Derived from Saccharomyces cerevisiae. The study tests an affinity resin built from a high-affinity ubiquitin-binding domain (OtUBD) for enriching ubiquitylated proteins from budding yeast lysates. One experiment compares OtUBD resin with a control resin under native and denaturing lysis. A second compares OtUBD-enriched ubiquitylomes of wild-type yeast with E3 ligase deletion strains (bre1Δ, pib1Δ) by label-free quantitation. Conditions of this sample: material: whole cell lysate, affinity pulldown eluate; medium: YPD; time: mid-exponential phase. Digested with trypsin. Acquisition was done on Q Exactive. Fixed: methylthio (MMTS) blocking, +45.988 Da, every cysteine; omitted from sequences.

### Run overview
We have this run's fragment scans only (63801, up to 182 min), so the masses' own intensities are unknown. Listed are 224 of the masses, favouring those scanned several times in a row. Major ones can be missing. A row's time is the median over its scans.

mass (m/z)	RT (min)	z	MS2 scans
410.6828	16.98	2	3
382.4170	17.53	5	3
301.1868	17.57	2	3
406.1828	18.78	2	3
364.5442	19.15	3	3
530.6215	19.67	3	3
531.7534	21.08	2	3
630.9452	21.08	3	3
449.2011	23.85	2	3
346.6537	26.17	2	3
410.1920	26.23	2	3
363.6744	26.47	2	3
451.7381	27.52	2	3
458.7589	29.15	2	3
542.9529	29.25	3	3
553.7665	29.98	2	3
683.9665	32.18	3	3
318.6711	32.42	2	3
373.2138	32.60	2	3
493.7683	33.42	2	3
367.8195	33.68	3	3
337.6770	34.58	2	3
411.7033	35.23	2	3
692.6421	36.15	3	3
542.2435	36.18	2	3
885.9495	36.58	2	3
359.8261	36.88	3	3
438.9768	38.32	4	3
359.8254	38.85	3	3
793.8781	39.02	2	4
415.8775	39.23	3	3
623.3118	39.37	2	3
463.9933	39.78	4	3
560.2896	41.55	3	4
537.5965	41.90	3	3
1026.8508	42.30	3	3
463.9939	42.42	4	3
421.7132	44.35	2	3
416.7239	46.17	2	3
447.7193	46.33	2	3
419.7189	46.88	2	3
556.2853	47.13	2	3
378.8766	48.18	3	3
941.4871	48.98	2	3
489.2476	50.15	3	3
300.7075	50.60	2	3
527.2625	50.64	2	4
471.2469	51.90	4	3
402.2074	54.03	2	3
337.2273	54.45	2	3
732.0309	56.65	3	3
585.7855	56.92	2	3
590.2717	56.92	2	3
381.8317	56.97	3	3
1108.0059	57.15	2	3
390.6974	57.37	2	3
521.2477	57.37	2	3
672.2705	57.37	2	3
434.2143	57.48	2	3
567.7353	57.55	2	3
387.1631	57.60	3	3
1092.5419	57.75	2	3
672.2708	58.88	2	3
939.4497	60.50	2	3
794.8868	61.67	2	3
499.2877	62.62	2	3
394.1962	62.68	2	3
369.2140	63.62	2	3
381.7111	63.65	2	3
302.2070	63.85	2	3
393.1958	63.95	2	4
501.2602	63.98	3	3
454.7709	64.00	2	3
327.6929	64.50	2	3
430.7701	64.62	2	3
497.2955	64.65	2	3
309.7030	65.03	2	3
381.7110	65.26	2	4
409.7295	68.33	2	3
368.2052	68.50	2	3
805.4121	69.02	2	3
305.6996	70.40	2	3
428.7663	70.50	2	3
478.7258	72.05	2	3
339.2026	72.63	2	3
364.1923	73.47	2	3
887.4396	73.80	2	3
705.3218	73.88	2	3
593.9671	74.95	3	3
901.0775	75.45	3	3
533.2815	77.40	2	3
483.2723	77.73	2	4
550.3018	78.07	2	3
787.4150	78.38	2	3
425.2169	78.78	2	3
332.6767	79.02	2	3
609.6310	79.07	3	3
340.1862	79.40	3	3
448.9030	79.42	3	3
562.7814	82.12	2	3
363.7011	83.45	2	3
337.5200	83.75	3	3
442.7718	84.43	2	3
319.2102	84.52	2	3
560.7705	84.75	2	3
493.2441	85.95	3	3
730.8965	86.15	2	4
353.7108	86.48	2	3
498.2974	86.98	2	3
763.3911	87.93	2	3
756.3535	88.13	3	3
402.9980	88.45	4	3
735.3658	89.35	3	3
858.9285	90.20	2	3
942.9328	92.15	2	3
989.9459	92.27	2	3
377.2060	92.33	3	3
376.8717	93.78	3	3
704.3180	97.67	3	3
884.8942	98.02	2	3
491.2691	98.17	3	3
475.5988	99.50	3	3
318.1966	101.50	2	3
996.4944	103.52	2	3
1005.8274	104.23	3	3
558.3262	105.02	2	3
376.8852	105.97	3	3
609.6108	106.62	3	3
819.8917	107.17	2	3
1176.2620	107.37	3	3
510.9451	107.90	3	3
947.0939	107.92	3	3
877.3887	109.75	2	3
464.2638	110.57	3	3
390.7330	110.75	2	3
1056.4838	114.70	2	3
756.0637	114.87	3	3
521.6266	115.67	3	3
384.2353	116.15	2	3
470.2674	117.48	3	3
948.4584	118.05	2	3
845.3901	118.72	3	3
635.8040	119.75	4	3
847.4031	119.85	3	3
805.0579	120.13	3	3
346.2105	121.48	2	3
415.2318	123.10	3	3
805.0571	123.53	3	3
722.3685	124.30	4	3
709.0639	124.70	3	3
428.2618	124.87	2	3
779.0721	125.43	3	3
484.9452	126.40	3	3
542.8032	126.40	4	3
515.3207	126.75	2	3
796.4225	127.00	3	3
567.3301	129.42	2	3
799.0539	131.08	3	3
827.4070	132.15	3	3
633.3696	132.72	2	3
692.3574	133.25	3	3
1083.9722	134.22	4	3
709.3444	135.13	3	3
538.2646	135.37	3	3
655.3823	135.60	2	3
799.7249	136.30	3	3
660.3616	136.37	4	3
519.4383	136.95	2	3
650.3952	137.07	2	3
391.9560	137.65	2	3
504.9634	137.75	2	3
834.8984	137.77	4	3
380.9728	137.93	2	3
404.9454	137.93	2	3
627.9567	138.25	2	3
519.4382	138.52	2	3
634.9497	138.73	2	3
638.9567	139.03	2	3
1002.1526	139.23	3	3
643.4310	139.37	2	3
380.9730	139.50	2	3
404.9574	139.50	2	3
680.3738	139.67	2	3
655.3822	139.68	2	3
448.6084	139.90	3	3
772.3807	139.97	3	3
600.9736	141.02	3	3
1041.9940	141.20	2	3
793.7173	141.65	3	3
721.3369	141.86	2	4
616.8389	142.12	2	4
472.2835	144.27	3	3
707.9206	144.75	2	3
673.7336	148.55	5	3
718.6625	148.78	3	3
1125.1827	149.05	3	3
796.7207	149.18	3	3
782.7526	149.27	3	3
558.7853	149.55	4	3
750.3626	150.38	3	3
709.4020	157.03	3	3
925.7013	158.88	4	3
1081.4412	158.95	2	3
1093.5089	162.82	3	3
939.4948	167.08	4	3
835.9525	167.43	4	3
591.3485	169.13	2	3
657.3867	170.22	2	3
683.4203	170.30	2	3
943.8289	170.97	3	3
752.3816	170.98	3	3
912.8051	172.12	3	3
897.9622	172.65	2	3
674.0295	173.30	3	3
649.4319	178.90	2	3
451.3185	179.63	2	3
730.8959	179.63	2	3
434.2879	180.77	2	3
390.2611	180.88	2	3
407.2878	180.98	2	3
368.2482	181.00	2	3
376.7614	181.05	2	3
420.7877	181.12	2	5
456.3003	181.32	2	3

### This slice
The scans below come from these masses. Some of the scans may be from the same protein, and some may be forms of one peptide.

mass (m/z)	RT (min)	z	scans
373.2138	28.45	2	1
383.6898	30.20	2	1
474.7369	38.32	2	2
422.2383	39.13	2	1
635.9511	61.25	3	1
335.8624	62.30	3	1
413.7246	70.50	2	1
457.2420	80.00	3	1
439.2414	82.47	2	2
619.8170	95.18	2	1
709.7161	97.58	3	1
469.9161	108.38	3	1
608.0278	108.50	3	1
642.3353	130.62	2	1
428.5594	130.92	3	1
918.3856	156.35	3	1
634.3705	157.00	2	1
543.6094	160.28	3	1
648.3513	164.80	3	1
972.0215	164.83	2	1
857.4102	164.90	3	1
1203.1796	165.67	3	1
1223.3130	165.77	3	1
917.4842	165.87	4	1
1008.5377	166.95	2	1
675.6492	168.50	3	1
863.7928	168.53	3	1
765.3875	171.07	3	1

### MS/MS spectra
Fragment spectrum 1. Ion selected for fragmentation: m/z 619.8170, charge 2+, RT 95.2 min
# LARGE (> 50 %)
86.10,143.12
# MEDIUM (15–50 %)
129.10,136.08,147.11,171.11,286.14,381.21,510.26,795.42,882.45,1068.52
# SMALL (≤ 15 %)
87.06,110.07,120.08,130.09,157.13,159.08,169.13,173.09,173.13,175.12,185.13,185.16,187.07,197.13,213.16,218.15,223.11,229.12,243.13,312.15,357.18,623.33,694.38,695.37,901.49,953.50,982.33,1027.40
Peaks accounted for: imm L/I (86.10), y1-18 (129.10), y1-17 (130.09), imm Y (136.08), a2 (143.12), y1 (147.11), int(AL-28) (157.13), int(AS) (159.08), b2 (171.11), int(TA) (173.09), int(AL) (185.13), int(DA) (187.07), y2 (218.15), int(LD) (229.12), int(LE) (243.13), b3 (286.14), b4 (357.18), y3 (381.21), y4 (510.26), y5 (623.33), y6 (694.38), y7 (795.42), y8 (882.45), y9 (953.50), y10 (1068.52)
Top hit: GLDASTALEYAK [0.99]
From: Protein SNQ2 (SNQ2, P32568)

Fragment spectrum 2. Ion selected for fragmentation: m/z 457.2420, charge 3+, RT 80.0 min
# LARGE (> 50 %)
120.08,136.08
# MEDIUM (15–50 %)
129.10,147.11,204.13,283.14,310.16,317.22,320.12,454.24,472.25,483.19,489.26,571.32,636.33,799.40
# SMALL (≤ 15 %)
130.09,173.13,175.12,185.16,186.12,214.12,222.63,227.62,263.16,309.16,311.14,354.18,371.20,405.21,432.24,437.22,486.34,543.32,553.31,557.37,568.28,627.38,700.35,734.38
Peaks accounted for: imm F (120.08), y1-18 (129.10), y1-17 (130.09), imm Y (136.08), y1 (147.11), b2 (186.12), y2 (204.13), b5-18(2+) (227.62), int(YF-28) (283.14), y6-17(2+) (310.16), int(YF) (311.14), y3 (317.22), int(FGD) (320.12), b4-17 (354.18), b4 (371.20), y4 (432.24), b5-18 (454.24), b5 (472.25), int(YFGD) (483.19), y5 (489.26), a6 (543.32), b6-18 (553.31), b6 (571.32), y6 (636.33), b7 (734.38), y7 (799.40)
Top hit: KGGQTVYFGDIGK [0.99]
From: Protein SNQ2 (SNQ2, P32568)

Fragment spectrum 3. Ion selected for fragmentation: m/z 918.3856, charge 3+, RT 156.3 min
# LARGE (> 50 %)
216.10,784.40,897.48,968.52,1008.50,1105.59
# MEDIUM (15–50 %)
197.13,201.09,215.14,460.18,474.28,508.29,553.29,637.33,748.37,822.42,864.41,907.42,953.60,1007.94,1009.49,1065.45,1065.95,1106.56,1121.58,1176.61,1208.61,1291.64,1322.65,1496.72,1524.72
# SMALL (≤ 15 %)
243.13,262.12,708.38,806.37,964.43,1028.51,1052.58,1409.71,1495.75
Peaks accounted for: b3 (216.10), int(FN) (262.12), b5-17 (460.18), y4 (508.29), y9(2+) (553.29), y5 (637.33), y13(2+) (748.37), y6 (784.40), y7 (897.48), y17(2+) (964.43), y8 (968.52), y18(2+) (1007.94), y19(2+) (1065.45), y19(2+) 13C (1065.95), y9 (1105.59), y10 (1176.61), y11 (1291.64)
Top hit: SGAFNM[Oxidation]DSDSDDGFDAHAIFESFVR [0.99]
From: Protein SNQ2 (SNQ2, P32568)

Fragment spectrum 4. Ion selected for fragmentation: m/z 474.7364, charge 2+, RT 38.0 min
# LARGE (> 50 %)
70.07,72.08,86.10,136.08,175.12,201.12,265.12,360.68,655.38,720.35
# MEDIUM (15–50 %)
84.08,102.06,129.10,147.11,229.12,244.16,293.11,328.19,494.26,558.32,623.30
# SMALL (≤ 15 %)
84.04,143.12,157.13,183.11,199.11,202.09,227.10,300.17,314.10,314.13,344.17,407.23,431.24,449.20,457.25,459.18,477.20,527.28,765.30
Peaks accounted for: imm P (70.07), imm V (72.08), imm E-18 (84.04), imm K-17 (84.08), imm E (102.06), y1-18 (129.10), imm Y (136.08), y1 (147.11), int(EP-28) (199.11), a2 (201.12), int(EP) (227.10), b2 (229.12), y2 (244.16), int(PES) (314.13), y6(2+) (360.68), y3 (407.23), int(PESY) (477.20), y4 (494.26), y5 (623.30), y6 (720.35)
Top hit: VEPESYPK [0.99]
From: Importin subunit beta-4 (KAP123, P40069)

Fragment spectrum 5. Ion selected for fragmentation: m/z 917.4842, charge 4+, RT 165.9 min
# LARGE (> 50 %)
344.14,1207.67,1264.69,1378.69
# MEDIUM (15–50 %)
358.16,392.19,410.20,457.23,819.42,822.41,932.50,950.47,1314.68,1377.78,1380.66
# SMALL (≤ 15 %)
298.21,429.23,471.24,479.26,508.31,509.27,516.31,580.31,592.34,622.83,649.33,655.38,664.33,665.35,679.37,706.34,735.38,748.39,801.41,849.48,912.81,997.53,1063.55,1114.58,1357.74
Peaks accounted for: b3 (298.21), int(PPSQ) (410.20), int(IVEH) (479.26), int(PPSQV) (509.27), b5 (516.31), int(PPSQVA) (580.31), y5 (664.33), y6 (735.38), b8-18 (801.41), b8 (819.42), y7 (822.41), b9 (932.50), y8 (950.47), y9 (1063.55), y12-64 (1314.68), y12 (1378.69)
Top hit: LLAFASSELPPSQVASVIVEHIPAM[Oxidation]LQSANVFER [0.90]
From: Importin subunit beta-4 (KAP123, P40069)
Apparently also in the isolation window: VDEILGPLNEVFFTIK (2+, m/z 917.51): b3 (344.14), b4 (457.23), y4 (508.31), y5 (655.38), y8 (997.53), y10 (1207.67), y11 (1264.69), y12 (1377.78)

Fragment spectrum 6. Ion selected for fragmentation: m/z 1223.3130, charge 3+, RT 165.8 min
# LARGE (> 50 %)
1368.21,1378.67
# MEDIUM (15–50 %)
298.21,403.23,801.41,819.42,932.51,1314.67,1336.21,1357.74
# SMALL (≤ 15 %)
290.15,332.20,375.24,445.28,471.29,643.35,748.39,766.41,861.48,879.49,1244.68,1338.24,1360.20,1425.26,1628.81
Peaks accounted for: int(AFA) (290.15), b3 (298.21), int(LAF) (332.20), int(LAFA) (403.23), b4 (445.28), b8-18 (801.41), b8 (819.42), b9 (932.51), y12-64 (1314.67), y25-64(2+) (1336.21), y25(2+) (1368.21), y12 (1378.67), y14 (1628.81)
Top hit: LLAFASSELPPSQVASVIVEHIPAM[Oxidation]LQSANVFER with an M+1 precursor [0.60]
From: Importin subunit beta-4 (KAP123, P40069), if the peptide is right

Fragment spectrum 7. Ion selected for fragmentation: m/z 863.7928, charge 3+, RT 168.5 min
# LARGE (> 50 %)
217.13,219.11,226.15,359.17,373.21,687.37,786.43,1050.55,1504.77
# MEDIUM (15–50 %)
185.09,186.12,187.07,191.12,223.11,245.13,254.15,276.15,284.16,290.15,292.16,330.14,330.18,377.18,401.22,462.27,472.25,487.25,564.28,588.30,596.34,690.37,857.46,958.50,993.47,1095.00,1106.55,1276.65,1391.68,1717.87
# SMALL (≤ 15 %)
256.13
Peaks accounted for: a2 (191.12), b2 (219.11), int(PSV) (284.16), b3 (290.15), b4-18 (359.17), b4 (377.18), b5-18 (472.25), y5 (564.28), int(PSVVNV) (596.34), y18(2+) (958.50), y9 (993.47), y20(2+) (1050.55), y10 (1106.55), y12 (1276.65), y13 (1391.68), y14 (1504.77), y16 (1717.87)
Top hit: FAASIPSVVNVLDAVIKADDTMNAK [0.99]
From: Importin subunit beta-4 (KAP123, P40069)

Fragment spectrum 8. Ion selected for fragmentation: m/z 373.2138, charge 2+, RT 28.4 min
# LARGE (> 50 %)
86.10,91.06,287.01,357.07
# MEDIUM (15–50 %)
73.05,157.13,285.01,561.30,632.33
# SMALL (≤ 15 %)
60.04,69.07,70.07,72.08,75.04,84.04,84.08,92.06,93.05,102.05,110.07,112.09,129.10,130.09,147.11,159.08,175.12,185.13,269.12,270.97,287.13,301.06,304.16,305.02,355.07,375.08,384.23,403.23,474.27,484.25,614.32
Peaks accounted for: imm S (60.04), imm V (72.08), imm E-18 (84.04), imm L/I (86.10), imm E (102.05), imm R-17 (112.09), a2 (157.13), int(AS) (159.08), y1 (175.12), b2 (185.13), y2-17 (287.13), y2 (304.16), y3 (403.23), y4 (474.27), y5 (561.30), y6-18 (614.32), y6 (632.33)
Top hit: IASAVER [0.99]
From: Transcriptional regulator URE2 (URE2, P23202)

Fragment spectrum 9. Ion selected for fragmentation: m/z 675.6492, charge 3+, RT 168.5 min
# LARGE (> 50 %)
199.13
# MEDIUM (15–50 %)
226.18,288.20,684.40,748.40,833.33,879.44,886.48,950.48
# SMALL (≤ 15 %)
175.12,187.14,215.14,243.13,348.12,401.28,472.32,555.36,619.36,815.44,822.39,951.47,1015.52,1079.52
Peaks accounted for: y1 (175.12), int(LE-28) (215.14), int(LE) (243.13), y2 (288.20), b3 (348.12), y3 (401.28), y4 (472.32), y5-64 (555.36), y5 (619.36), y6-64 (684.40), y6 (748.40), y7-64 (815.44), b8 (833.33), y7 (879.44), y8-64 (886.48), y8 (950.48), y9-64 (1015.52), y9 (1079.52)
Top hit: AEM[Oxidation]DIDAALEAMEM[Oxidation]ALLR [0.99]
From: Rab proteins geranylgeranyltransferase component A (MRS6, P32864)

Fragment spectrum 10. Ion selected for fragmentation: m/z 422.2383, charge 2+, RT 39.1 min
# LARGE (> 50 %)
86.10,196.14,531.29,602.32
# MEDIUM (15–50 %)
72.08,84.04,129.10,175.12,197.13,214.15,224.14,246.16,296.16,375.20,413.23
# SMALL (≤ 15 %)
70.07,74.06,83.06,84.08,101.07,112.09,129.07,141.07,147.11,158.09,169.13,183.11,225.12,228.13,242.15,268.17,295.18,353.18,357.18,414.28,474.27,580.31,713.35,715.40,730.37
Peaks accounted for: imm V (72.08), imm E-18 (84.04), imm L/I (86.10), a1 (101.07), imm R-17 (112.09), int(AG) (129.07), y1-17 (158.09), y1 (175.12), a2 (214.15), b2-18 (224.14), b2-17 (225.12), int(AGV) (228.13), b2 (242.15), y2 (246.16), b3-18 (295.18), b3-17 (296.16), b4-17 (353.18), y3-18 (357.18), y3 (375.20), precursor-18(2+) (413.23), y4 (474.27), y5 (531.29), b6-18 (580.31), y6 (602.32), y7 (715.40)
Top hit: QLAGVEAR [0.99]
From: Importin subunit beta-4 (KAP123, P40069)

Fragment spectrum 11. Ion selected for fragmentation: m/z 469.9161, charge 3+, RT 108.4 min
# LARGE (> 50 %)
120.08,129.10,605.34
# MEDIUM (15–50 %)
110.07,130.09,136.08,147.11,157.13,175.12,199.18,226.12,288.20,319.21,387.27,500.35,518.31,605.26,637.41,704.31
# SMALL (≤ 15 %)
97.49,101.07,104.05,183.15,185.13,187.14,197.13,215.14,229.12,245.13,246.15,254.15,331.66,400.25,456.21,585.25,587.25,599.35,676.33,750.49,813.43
Peaks accounted for: imm M (104.05), y1 (175.12), y2 (288.20), y3 (387.27), y4 (518.31), b5-18 (587.25), b5 (605.26), y5 (605.34)
Top hit: KMESEVVSMVLR [0.99]
From: Sphingosine-1-phosphate lyase (DPL1, Q05567)

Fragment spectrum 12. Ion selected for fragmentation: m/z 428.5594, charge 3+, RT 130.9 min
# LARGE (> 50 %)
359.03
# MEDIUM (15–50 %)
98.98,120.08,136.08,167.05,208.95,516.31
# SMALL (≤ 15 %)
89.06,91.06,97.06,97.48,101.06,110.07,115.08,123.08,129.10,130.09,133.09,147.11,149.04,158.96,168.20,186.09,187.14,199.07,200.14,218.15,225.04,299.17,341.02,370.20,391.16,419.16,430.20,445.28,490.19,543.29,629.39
Peaks accounted for: imm F (120.08), y1-18 (129.10), y1-17 (130.09), imm Y (136.08), y1 (147.11), b2-18 (199.07), y2-18 (200.14), y2 (218.15), int(IAN) (299.17), int(ANLA) (370.20), b4-18 (419.16), y4 (445.28), b5-18 (490.19), y5 (516.31), y6 (629.39)
Top hit: ESGYAFIANLAK [0.90]
From: Importin subunit beta-4 (KAP123, P40069)

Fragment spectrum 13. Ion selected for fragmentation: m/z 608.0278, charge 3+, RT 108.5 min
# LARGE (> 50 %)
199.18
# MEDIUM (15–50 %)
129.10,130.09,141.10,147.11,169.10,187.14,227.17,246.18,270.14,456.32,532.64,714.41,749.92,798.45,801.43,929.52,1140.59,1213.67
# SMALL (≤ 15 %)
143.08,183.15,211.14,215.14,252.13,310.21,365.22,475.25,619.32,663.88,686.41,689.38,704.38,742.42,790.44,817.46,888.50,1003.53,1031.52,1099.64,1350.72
Peaks accounted for: y1-18 (129.10), y1-17 (130.09), int(PA-28) (141.10), y1 (147.11), int(PA) (169.10), int(IP-28) (183.15), int(TI-28) (187.14), a2 (199.18), int(IP) (211.14), int(TI) (215.14), b2 (227.17), y2 (246.18), int(PAT-18) (252.13), int(PAT) (270.14), int(PIV) (310.21), y4 (456.32), y15(3+) (532.64), y12(2+) (663.88), y13(2+) (714.41), y14(2+) (749.92), y15(2+) (798.45), y7 (801.43), y8 (929.52), y10 (1099.64), y11 (1213.67)
Top hit: IIPATINGLKDTEPIVK [0.99]
From: Importin subunit beta-4 (KAP123, P40069)

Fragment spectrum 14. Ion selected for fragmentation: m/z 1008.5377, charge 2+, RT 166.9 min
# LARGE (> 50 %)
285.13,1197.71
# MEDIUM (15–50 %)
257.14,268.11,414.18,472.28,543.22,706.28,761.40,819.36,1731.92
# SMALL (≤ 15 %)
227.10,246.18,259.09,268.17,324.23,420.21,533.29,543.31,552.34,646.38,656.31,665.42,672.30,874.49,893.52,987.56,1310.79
Peaks accounted for: a2 (257.14), int(EE) (259.09), b2 (285.13), int(LPL) (324.23), b3 (414.18), y4 (420.21), y5 (533.29), b4 (543.22), int(PLIID) (552.34), y6 (646.38), int(PLIIDI) (665.42), b5 (706.28), y7 (761.40), b6 (819.36), y8 (874.49), y9 (987.56), y11 (1197.71), y12 (1310.79), y15 (1731.92)
Top hit: FHEEYLPLIIDIIDSAK [0.99]
From: Importin subunit beta-4 (KAP123, P40069)

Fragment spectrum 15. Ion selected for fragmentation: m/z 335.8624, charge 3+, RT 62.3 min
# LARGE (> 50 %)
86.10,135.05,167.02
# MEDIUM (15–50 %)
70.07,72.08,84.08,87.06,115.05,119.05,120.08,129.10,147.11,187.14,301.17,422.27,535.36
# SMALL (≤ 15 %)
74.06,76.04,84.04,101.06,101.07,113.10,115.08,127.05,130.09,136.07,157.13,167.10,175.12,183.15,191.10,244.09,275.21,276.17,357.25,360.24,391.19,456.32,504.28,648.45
Peaks accounted for: y1(2+) (74.06), imm K-17 (84.08), imm L/I (86.10), a2 (87.06), b2 (115.05), imm F (120.08), y1-18 (129.10), y1-17 (130.09), y1 (147.11), int(GDA) (244.09), y2 (275.21), y6(2+) (360.24), y3 (422.27), y4 (535.36), y5 (648.45)
Top hit: GGGDALIFKK [0.99]
From: Protein SNQ2 (SNQ2, P32568)

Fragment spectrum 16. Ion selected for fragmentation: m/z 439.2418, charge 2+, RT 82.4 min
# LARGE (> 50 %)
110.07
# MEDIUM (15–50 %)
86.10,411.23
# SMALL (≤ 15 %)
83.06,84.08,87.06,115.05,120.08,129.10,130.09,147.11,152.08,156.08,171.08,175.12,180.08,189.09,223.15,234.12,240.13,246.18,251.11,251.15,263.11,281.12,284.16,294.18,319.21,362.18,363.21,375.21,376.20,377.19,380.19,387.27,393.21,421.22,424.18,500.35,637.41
Relative to scan 15, the neutral mass is about 128.10 Da lighter. The peaks in common include that scan's b2 and y1. Moved by the same mass: scan 15's y3 to 294.18 (y2 here).
Peaks accounted for: imm K-17 (84.08), imm L/I (86.10), a2 (87.06), b2 (115.05), imm F (120.08), y1-18 (129.10), y1-17 (130.09), y1 (147.11), y2 (294.18)
Top hit: GGGDALIFK [0.90]
From: Protein SNQ2 (SNQ2, P32568)

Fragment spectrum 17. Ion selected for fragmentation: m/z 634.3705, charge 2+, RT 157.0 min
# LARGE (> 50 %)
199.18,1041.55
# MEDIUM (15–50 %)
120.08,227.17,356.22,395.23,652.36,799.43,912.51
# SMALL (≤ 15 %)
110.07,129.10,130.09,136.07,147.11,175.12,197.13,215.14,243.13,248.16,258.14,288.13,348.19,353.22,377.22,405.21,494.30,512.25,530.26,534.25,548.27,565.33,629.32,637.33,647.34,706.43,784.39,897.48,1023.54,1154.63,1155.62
Peaks accounted for: imm F (120.08), y1-18 (129.10), y1-17 (130.09), y1 (147.11), a2 (199.18), int(IE-28) (215.14), b2 (227.17), int(IE) (243.13), y2 (248.16), int(SAV) (258.14), int(IFS) (348.19), b3 (356.22), y3-18 (377.22), y3 (395.23), int(FSAV) (405.21), y4 (494.30), y5 (565.33), y6 (652.36), y7 (799.43), y8 (912.51), y9-18 (1023.54), y9 (1041.55), y10 (1154.63)
Top hit: IIEIFSAVFTK [0.99]
From: Importin subunit beta-4 (KAP123, P40069)

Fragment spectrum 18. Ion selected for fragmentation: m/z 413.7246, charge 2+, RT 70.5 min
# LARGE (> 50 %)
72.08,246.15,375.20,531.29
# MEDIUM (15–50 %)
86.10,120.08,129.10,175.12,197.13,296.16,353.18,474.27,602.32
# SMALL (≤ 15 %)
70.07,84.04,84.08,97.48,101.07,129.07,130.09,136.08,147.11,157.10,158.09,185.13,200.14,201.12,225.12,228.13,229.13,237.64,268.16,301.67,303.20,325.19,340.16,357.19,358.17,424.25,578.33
Compared with scan 10, this peptide measures about 17.03 Da lighter. Recurring here: that scan's y1, y2, y3, y4, y5 and y6. Shifted by that mass: that scan's b2 to 225.12.
Peaks accounted for: imm V (72.08), a1 (84.04), imm L/I (86.10), imm Q (101.07), int(AG) (129.07), int(GV-28) (129.10), int(GV) (157.10), y1-17 (158.09), y1 (175.12), int(LA) (185.13), a2 (197.13), b2 (225.12), int(AGV) (228.13), y2-17 (229.13), y4(2+) (237.64), y2 (246.15), a3 (268.16), b3 (296.16), y6(2+) (301.67), a4 (325.19), b4 (353.18), y3-18 (357.19), y3-17 (358.17), y3 (375.20), y4 (474.27), y5 (531.29), y6 (602.32)
Top hit: [Gln->pyro-Glu]-QLAGVEAR [0.99]
From: Importin subunit beta-4 (KAP123, P40069)

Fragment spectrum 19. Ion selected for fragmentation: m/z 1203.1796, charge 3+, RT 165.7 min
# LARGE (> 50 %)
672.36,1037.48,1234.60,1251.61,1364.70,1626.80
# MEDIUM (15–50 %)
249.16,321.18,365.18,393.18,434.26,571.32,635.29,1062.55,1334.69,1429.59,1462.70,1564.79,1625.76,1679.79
Peaks accounted for: y3 (321.18), a4 (365.18), b4 (393.18), y4 (434.26), y5 (571.32), b6 (635.29), y6 (672.36), y9 (1062.55), y11 (1234.60), y13 (1462.70), y14 (1625.76)
Top hit: ATGYIENPDATSDCAYCIYEVGDNYLTHISSK with an M+2 precursor [0.85]
From: Protein SNQ2 (SNQ2, P32568)

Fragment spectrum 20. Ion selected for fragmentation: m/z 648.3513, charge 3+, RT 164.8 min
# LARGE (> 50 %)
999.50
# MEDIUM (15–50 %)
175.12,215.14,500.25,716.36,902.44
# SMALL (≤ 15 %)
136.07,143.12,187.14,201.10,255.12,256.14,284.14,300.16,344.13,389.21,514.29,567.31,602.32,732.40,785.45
Peaks accounted for: y1 (175.12), a2 (187.14), b2 (215.14), int(PW-28) (256.14), int(PW) (284.14), int(IAD) (300.16), y3 (389.21), y8(2+) (500.25), b5 (514.29), y5 (602.32), y6 (716.36), y7 (902.44), y8 (999.50)
Top hit: LTIADLAFVPWNNVVDR [0.99]
From: Transcriptional regulator URE2 (URE2, P23202)

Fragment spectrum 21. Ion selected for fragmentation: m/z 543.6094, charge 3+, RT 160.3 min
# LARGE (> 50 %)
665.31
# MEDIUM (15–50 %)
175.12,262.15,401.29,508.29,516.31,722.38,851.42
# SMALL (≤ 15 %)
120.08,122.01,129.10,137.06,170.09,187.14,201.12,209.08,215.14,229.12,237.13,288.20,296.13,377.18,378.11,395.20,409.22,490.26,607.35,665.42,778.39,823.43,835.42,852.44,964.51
Peaks accounted for: y1 (175.12), b2 (201.12), int(DI) (229.12), int(HV) (237.13), y2 (288.20), int(SAH) (296.13), int(ICD) (378.11), y3 (401.29), b4 (409.22), b5 (508.29), y4 (516.31), b6 (607.35), y5 (665.31), b7 (722.38), y6 (778.39), a8 (823.43), b8 (851.42), b9 (964.51)
Top hit: LSAHVVDEICDILR [0.99]
From: Sphingosine-1-phosphate lyase (DPL1, Q05567)

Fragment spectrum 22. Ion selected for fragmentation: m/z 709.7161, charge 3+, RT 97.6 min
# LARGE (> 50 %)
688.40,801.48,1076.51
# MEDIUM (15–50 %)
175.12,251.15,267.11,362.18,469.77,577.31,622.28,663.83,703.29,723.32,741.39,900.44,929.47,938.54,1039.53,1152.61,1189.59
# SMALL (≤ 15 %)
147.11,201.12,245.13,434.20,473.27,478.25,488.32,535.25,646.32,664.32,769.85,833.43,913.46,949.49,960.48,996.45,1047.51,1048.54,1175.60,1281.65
Peaks accounted for: y1 (175.12), int(TV) (201.12), int(IH) (251.15), y8(2+) (469.77), b4 (478.25), y4 (488.32), b5 (577.31), b11(2+) (663.83), y6 (688.40), y7 (801.48), b7 (833.43), y8 (938.54), b9 (1076.51), b10 (1189.59)
Top hit: RTGYVQQQDIHIAELTVR [0.99]
From: Protein SNQ2 (SNQ2, P32568)

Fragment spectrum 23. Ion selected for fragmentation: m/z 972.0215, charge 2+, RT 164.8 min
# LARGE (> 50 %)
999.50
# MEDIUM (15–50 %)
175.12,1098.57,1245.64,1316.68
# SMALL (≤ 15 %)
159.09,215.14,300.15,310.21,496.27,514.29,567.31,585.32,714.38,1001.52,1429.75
Same neutral mass as scan 20, in a different charge state and at about the same time. Recurring here: scan 20's b2, y1 and y8.
Peaks accounted for: imm W (159.09), y1 (175.12), b2 (215.14), int(IAD) (300.15), b3-18 (310.21), b5-18 (496.27), y8 (999.50), y9 (1098.57), y10 (1245.64), y11 (1316.68), y12 (1429.75)
Top hit: LTIADLAFVPWNNVVDR [0.90]
From: Transcriptional regulator URE2 (URE2, P23202)

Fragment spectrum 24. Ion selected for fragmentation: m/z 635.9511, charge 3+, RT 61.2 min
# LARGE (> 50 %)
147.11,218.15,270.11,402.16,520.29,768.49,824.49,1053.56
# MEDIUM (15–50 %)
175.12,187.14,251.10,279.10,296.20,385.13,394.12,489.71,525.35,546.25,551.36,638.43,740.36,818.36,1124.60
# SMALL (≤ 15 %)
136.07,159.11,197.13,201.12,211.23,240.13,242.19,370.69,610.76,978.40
Peaks accounted for: -
Top hit: no confident match

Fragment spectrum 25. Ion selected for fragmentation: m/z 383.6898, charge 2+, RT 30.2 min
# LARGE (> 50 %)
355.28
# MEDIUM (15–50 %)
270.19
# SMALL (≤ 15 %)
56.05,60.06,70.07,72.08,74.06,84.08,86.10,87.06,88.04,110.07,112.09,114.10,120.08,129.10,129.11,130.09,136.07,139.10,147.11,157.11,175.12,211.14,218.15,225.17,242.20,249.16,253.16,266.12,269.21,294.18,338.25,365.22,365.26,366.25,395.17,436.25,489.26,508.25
Peaks accounted for: imm T (74.06), imm K-17 (84.08), a1 (87.06), imm D (88.04), imm F (120.08), y1-18 (129.10), y1-17 (130.09), y1 (147.11), y2 (294.18), y3 (365.22), y4 (436.25)
Top hit: NDTAAFK [0.90]
From: Exosome complex component RRP40 (RRP40, Q08285)

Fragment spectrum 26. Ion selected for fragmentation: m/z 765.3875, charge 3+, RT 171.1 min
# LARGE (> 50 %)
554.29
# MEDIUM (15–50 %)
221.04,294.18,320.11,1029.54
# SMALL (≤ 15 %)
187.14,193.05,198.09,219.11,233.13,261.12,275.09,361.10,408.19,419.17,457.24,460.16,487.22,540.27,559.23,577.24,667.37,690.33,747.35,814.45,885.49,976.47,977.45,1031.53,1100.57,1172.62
Peaks accounted for: a2 (193.05), int(AF) (219.11), b2 (221.04), int(PY-28) (233.13), int(PY) (261.12), y2 (294.18), b3 (320.11), int(PYF) (408.19), b4 (419.17), y3 (457.24), y4 (554.29), b6-18 (559.23), b6 (577.24), y5 (667.37), b7 (690.33), b8 (747.35), y6 (814.45), y7 (885.49), b11 (976.47), y9 (1029.54), y10 (1100.57)
Top hit: CAVVSAIGSAAFAAGSAFIPYFK [0.90]
From: Importin subunit beta-4 (KAP123, P40069)

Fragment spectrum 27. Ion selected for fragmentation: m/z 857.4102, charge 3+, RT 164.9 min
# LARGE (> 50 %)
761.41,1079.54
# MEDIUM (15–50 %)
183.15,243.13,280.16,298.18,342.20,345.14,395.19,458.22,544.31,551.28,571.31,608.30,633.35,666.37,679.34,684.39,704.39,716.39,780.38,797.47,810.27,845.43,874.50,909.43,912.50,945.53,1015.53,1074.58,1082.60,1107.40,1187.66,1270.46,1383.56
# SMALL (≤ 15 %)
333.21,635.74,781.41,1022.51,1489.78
Peaks accounted for: y3 (333.21), y7 (633.35), b11(2+) (635.74), y8 (704.39), y9 (761.41), b7 (810.27), y10 (874.50), y11 (945.53), y12 (1074.58), b10 (1107.40), y13 (1187.66), b11 (1270.46), b12 (1383.56)
Top hit: KCDSSENPAEYILEAIGAGATASVK [0.90]
From: Protein SNQ2 (SNQ2, P32568)

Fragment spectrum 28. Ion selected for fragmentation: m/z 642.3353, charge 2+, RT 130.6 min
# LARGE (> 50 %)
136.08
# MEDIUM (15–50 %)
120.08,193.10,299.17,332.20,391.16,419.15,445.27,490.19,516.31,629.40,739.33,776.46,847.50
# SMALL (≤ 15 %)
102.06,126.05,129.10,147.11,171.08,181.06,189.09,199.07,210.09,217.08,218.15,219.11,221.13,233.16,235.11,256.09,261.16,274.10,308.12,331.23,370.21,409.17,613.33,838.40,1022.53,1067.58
The same neutral mass as scan 12, at another charge and at about the same time. Recurring here: that scan's y1, y2, y4, y5 and y6.
Peaks accounted for: a1 (102.06), imm F (120.08), y1-18 (129.10), imm Y (136.08), y1 (147.11), a2 (189.09), b2-18 (199.07), b2 (217.08), y2 (218.15), int(AF) (219.11), int(FI-28) (233.16), int(YA) (235.11), b3-18 (256.09), int(FI) (261.16), b3 (274.10), int(IAN) (299.17), int(SGY) (308.12), y3 (331.23), int(AFI) (332.20), int(ANLA) (370.21), b4-18 (419.15), y4 (445.27), b5-18 (490.19), y5 (516.31), y6 (629.40), y7 (776.46), y8 (847.50), y10 (1067.58)
Top hit: ESGYAFIANLAK [0.99]
From: Importin subunit beta-4 (KAP123, P40069)

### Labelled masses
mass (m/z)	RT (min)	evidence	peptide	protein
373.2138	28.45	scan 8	IASAVER	URE2
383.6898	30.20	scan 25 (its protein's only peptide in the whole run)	NDTAAFK	RRP40 (rests on one peptide)
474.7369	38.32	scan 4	VEPESYPK	KAP123
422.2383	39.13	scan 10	QLAGVEAR	KAP123
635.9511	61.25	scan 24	no label	-
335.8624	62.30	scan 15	GGGDALIFKK	SNQ2
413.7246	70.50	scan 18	[Gln->pyro-Glu]-QLAGVEAR	KAP123
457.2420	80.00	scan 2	KGGQTVYFGDIGK	SNQ2
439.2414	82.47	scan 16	GGGDALIFK	SNQ2
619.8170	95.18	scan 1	GLDASTALEYAK	SNQ2
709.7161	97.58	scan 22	RTGYVQQQDIHIAELTVR	SNQ2
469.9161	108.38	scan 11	KMESEVVSMVLR	DPL1
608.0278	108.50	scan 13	IIPATINGLKDTEPIVK	KAP123
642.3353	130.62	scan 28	ESGYAFIANLAK	KAP123
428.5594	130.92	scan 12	ESGYAFIANLAK	KAP123
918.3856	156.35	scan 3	SGAFNM[Oxidation]DSDSDDGFDAHAIFESFVR	SNQ2
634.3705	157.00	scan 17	IIEIFSAVFTK	KAP123
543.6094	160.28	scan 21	LSAHVVDEICDILR	DPL1
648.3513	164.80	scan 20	LTIADLAFVPWNNVVDR	URE2
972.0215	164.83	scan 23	LTIADLAFVPWNNVVDR	URE2
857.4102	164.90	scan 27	KCDSSENPAEYILEAIGAGATASVK	SNQ2
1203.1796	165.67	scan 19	ATGYIENPDATSDCAYCIYEVGDNYLTHISSK with an M+2 precursor	SNQ2
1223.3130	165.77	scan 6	LLAFASSELPPSQVASVIVEHIPAM[Oxidation]LQSANVFER with an M+1 precursor (uncertain)	KAP123, if the peptide is right
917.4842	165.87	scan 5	LLAFASSELPPSQVASVIVEHIPAM[Oxidation]LQSANVFER	KAP123
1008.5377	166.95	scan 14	FHEEYLPLIIDIIDSAK	KAP123
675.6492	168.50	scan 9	AEM[Oxidation]DIDAALEAMEM[Oxidation]ALLR	MRS6
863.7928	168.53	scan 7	FAASIPSVVNVLDAVIKADDTMNAK	KAP123
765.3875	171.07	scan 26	CAVVSAIGSAAFAAGSAFIPYFK	KAP123

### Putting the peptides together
- Scans 1, 2, 3, 15, 16, 19, 22 and 27: 8 peptides of Protein SNQ2 (SNQ2, P32568). These scans cover residues 92-116, 338-349, 797-806, 928-945, 1069-1081, 1097-1121 and 1416-1447 of its 1501 residues.
- Scans 4, 5, 7, 10, 12, 13, 14, 17, 18, 26 and 28: 9 peptides of Importin subunit beta-4 (KAP123, P40069). These scans cover residues 57-64, 208-232, 340-373, 398-414, 435-451, 500-522, 592-603, 726-733 and 1043-1053 of its 1113 residues. Scan 6 may belong here too.
- Scans 8, 20 and 23: 2 peptides of Transcriptional regulator URE2 (URE2, P23202). These scans cover residues 241-247 and 306-322 of its 354 residues.
- Scans 11 and 21: 2 peptides of Sphingosine-1-phosphate lyase (DPL1, Q05567). These scans cover residues 207-218 and 518-531 of its 589 residues.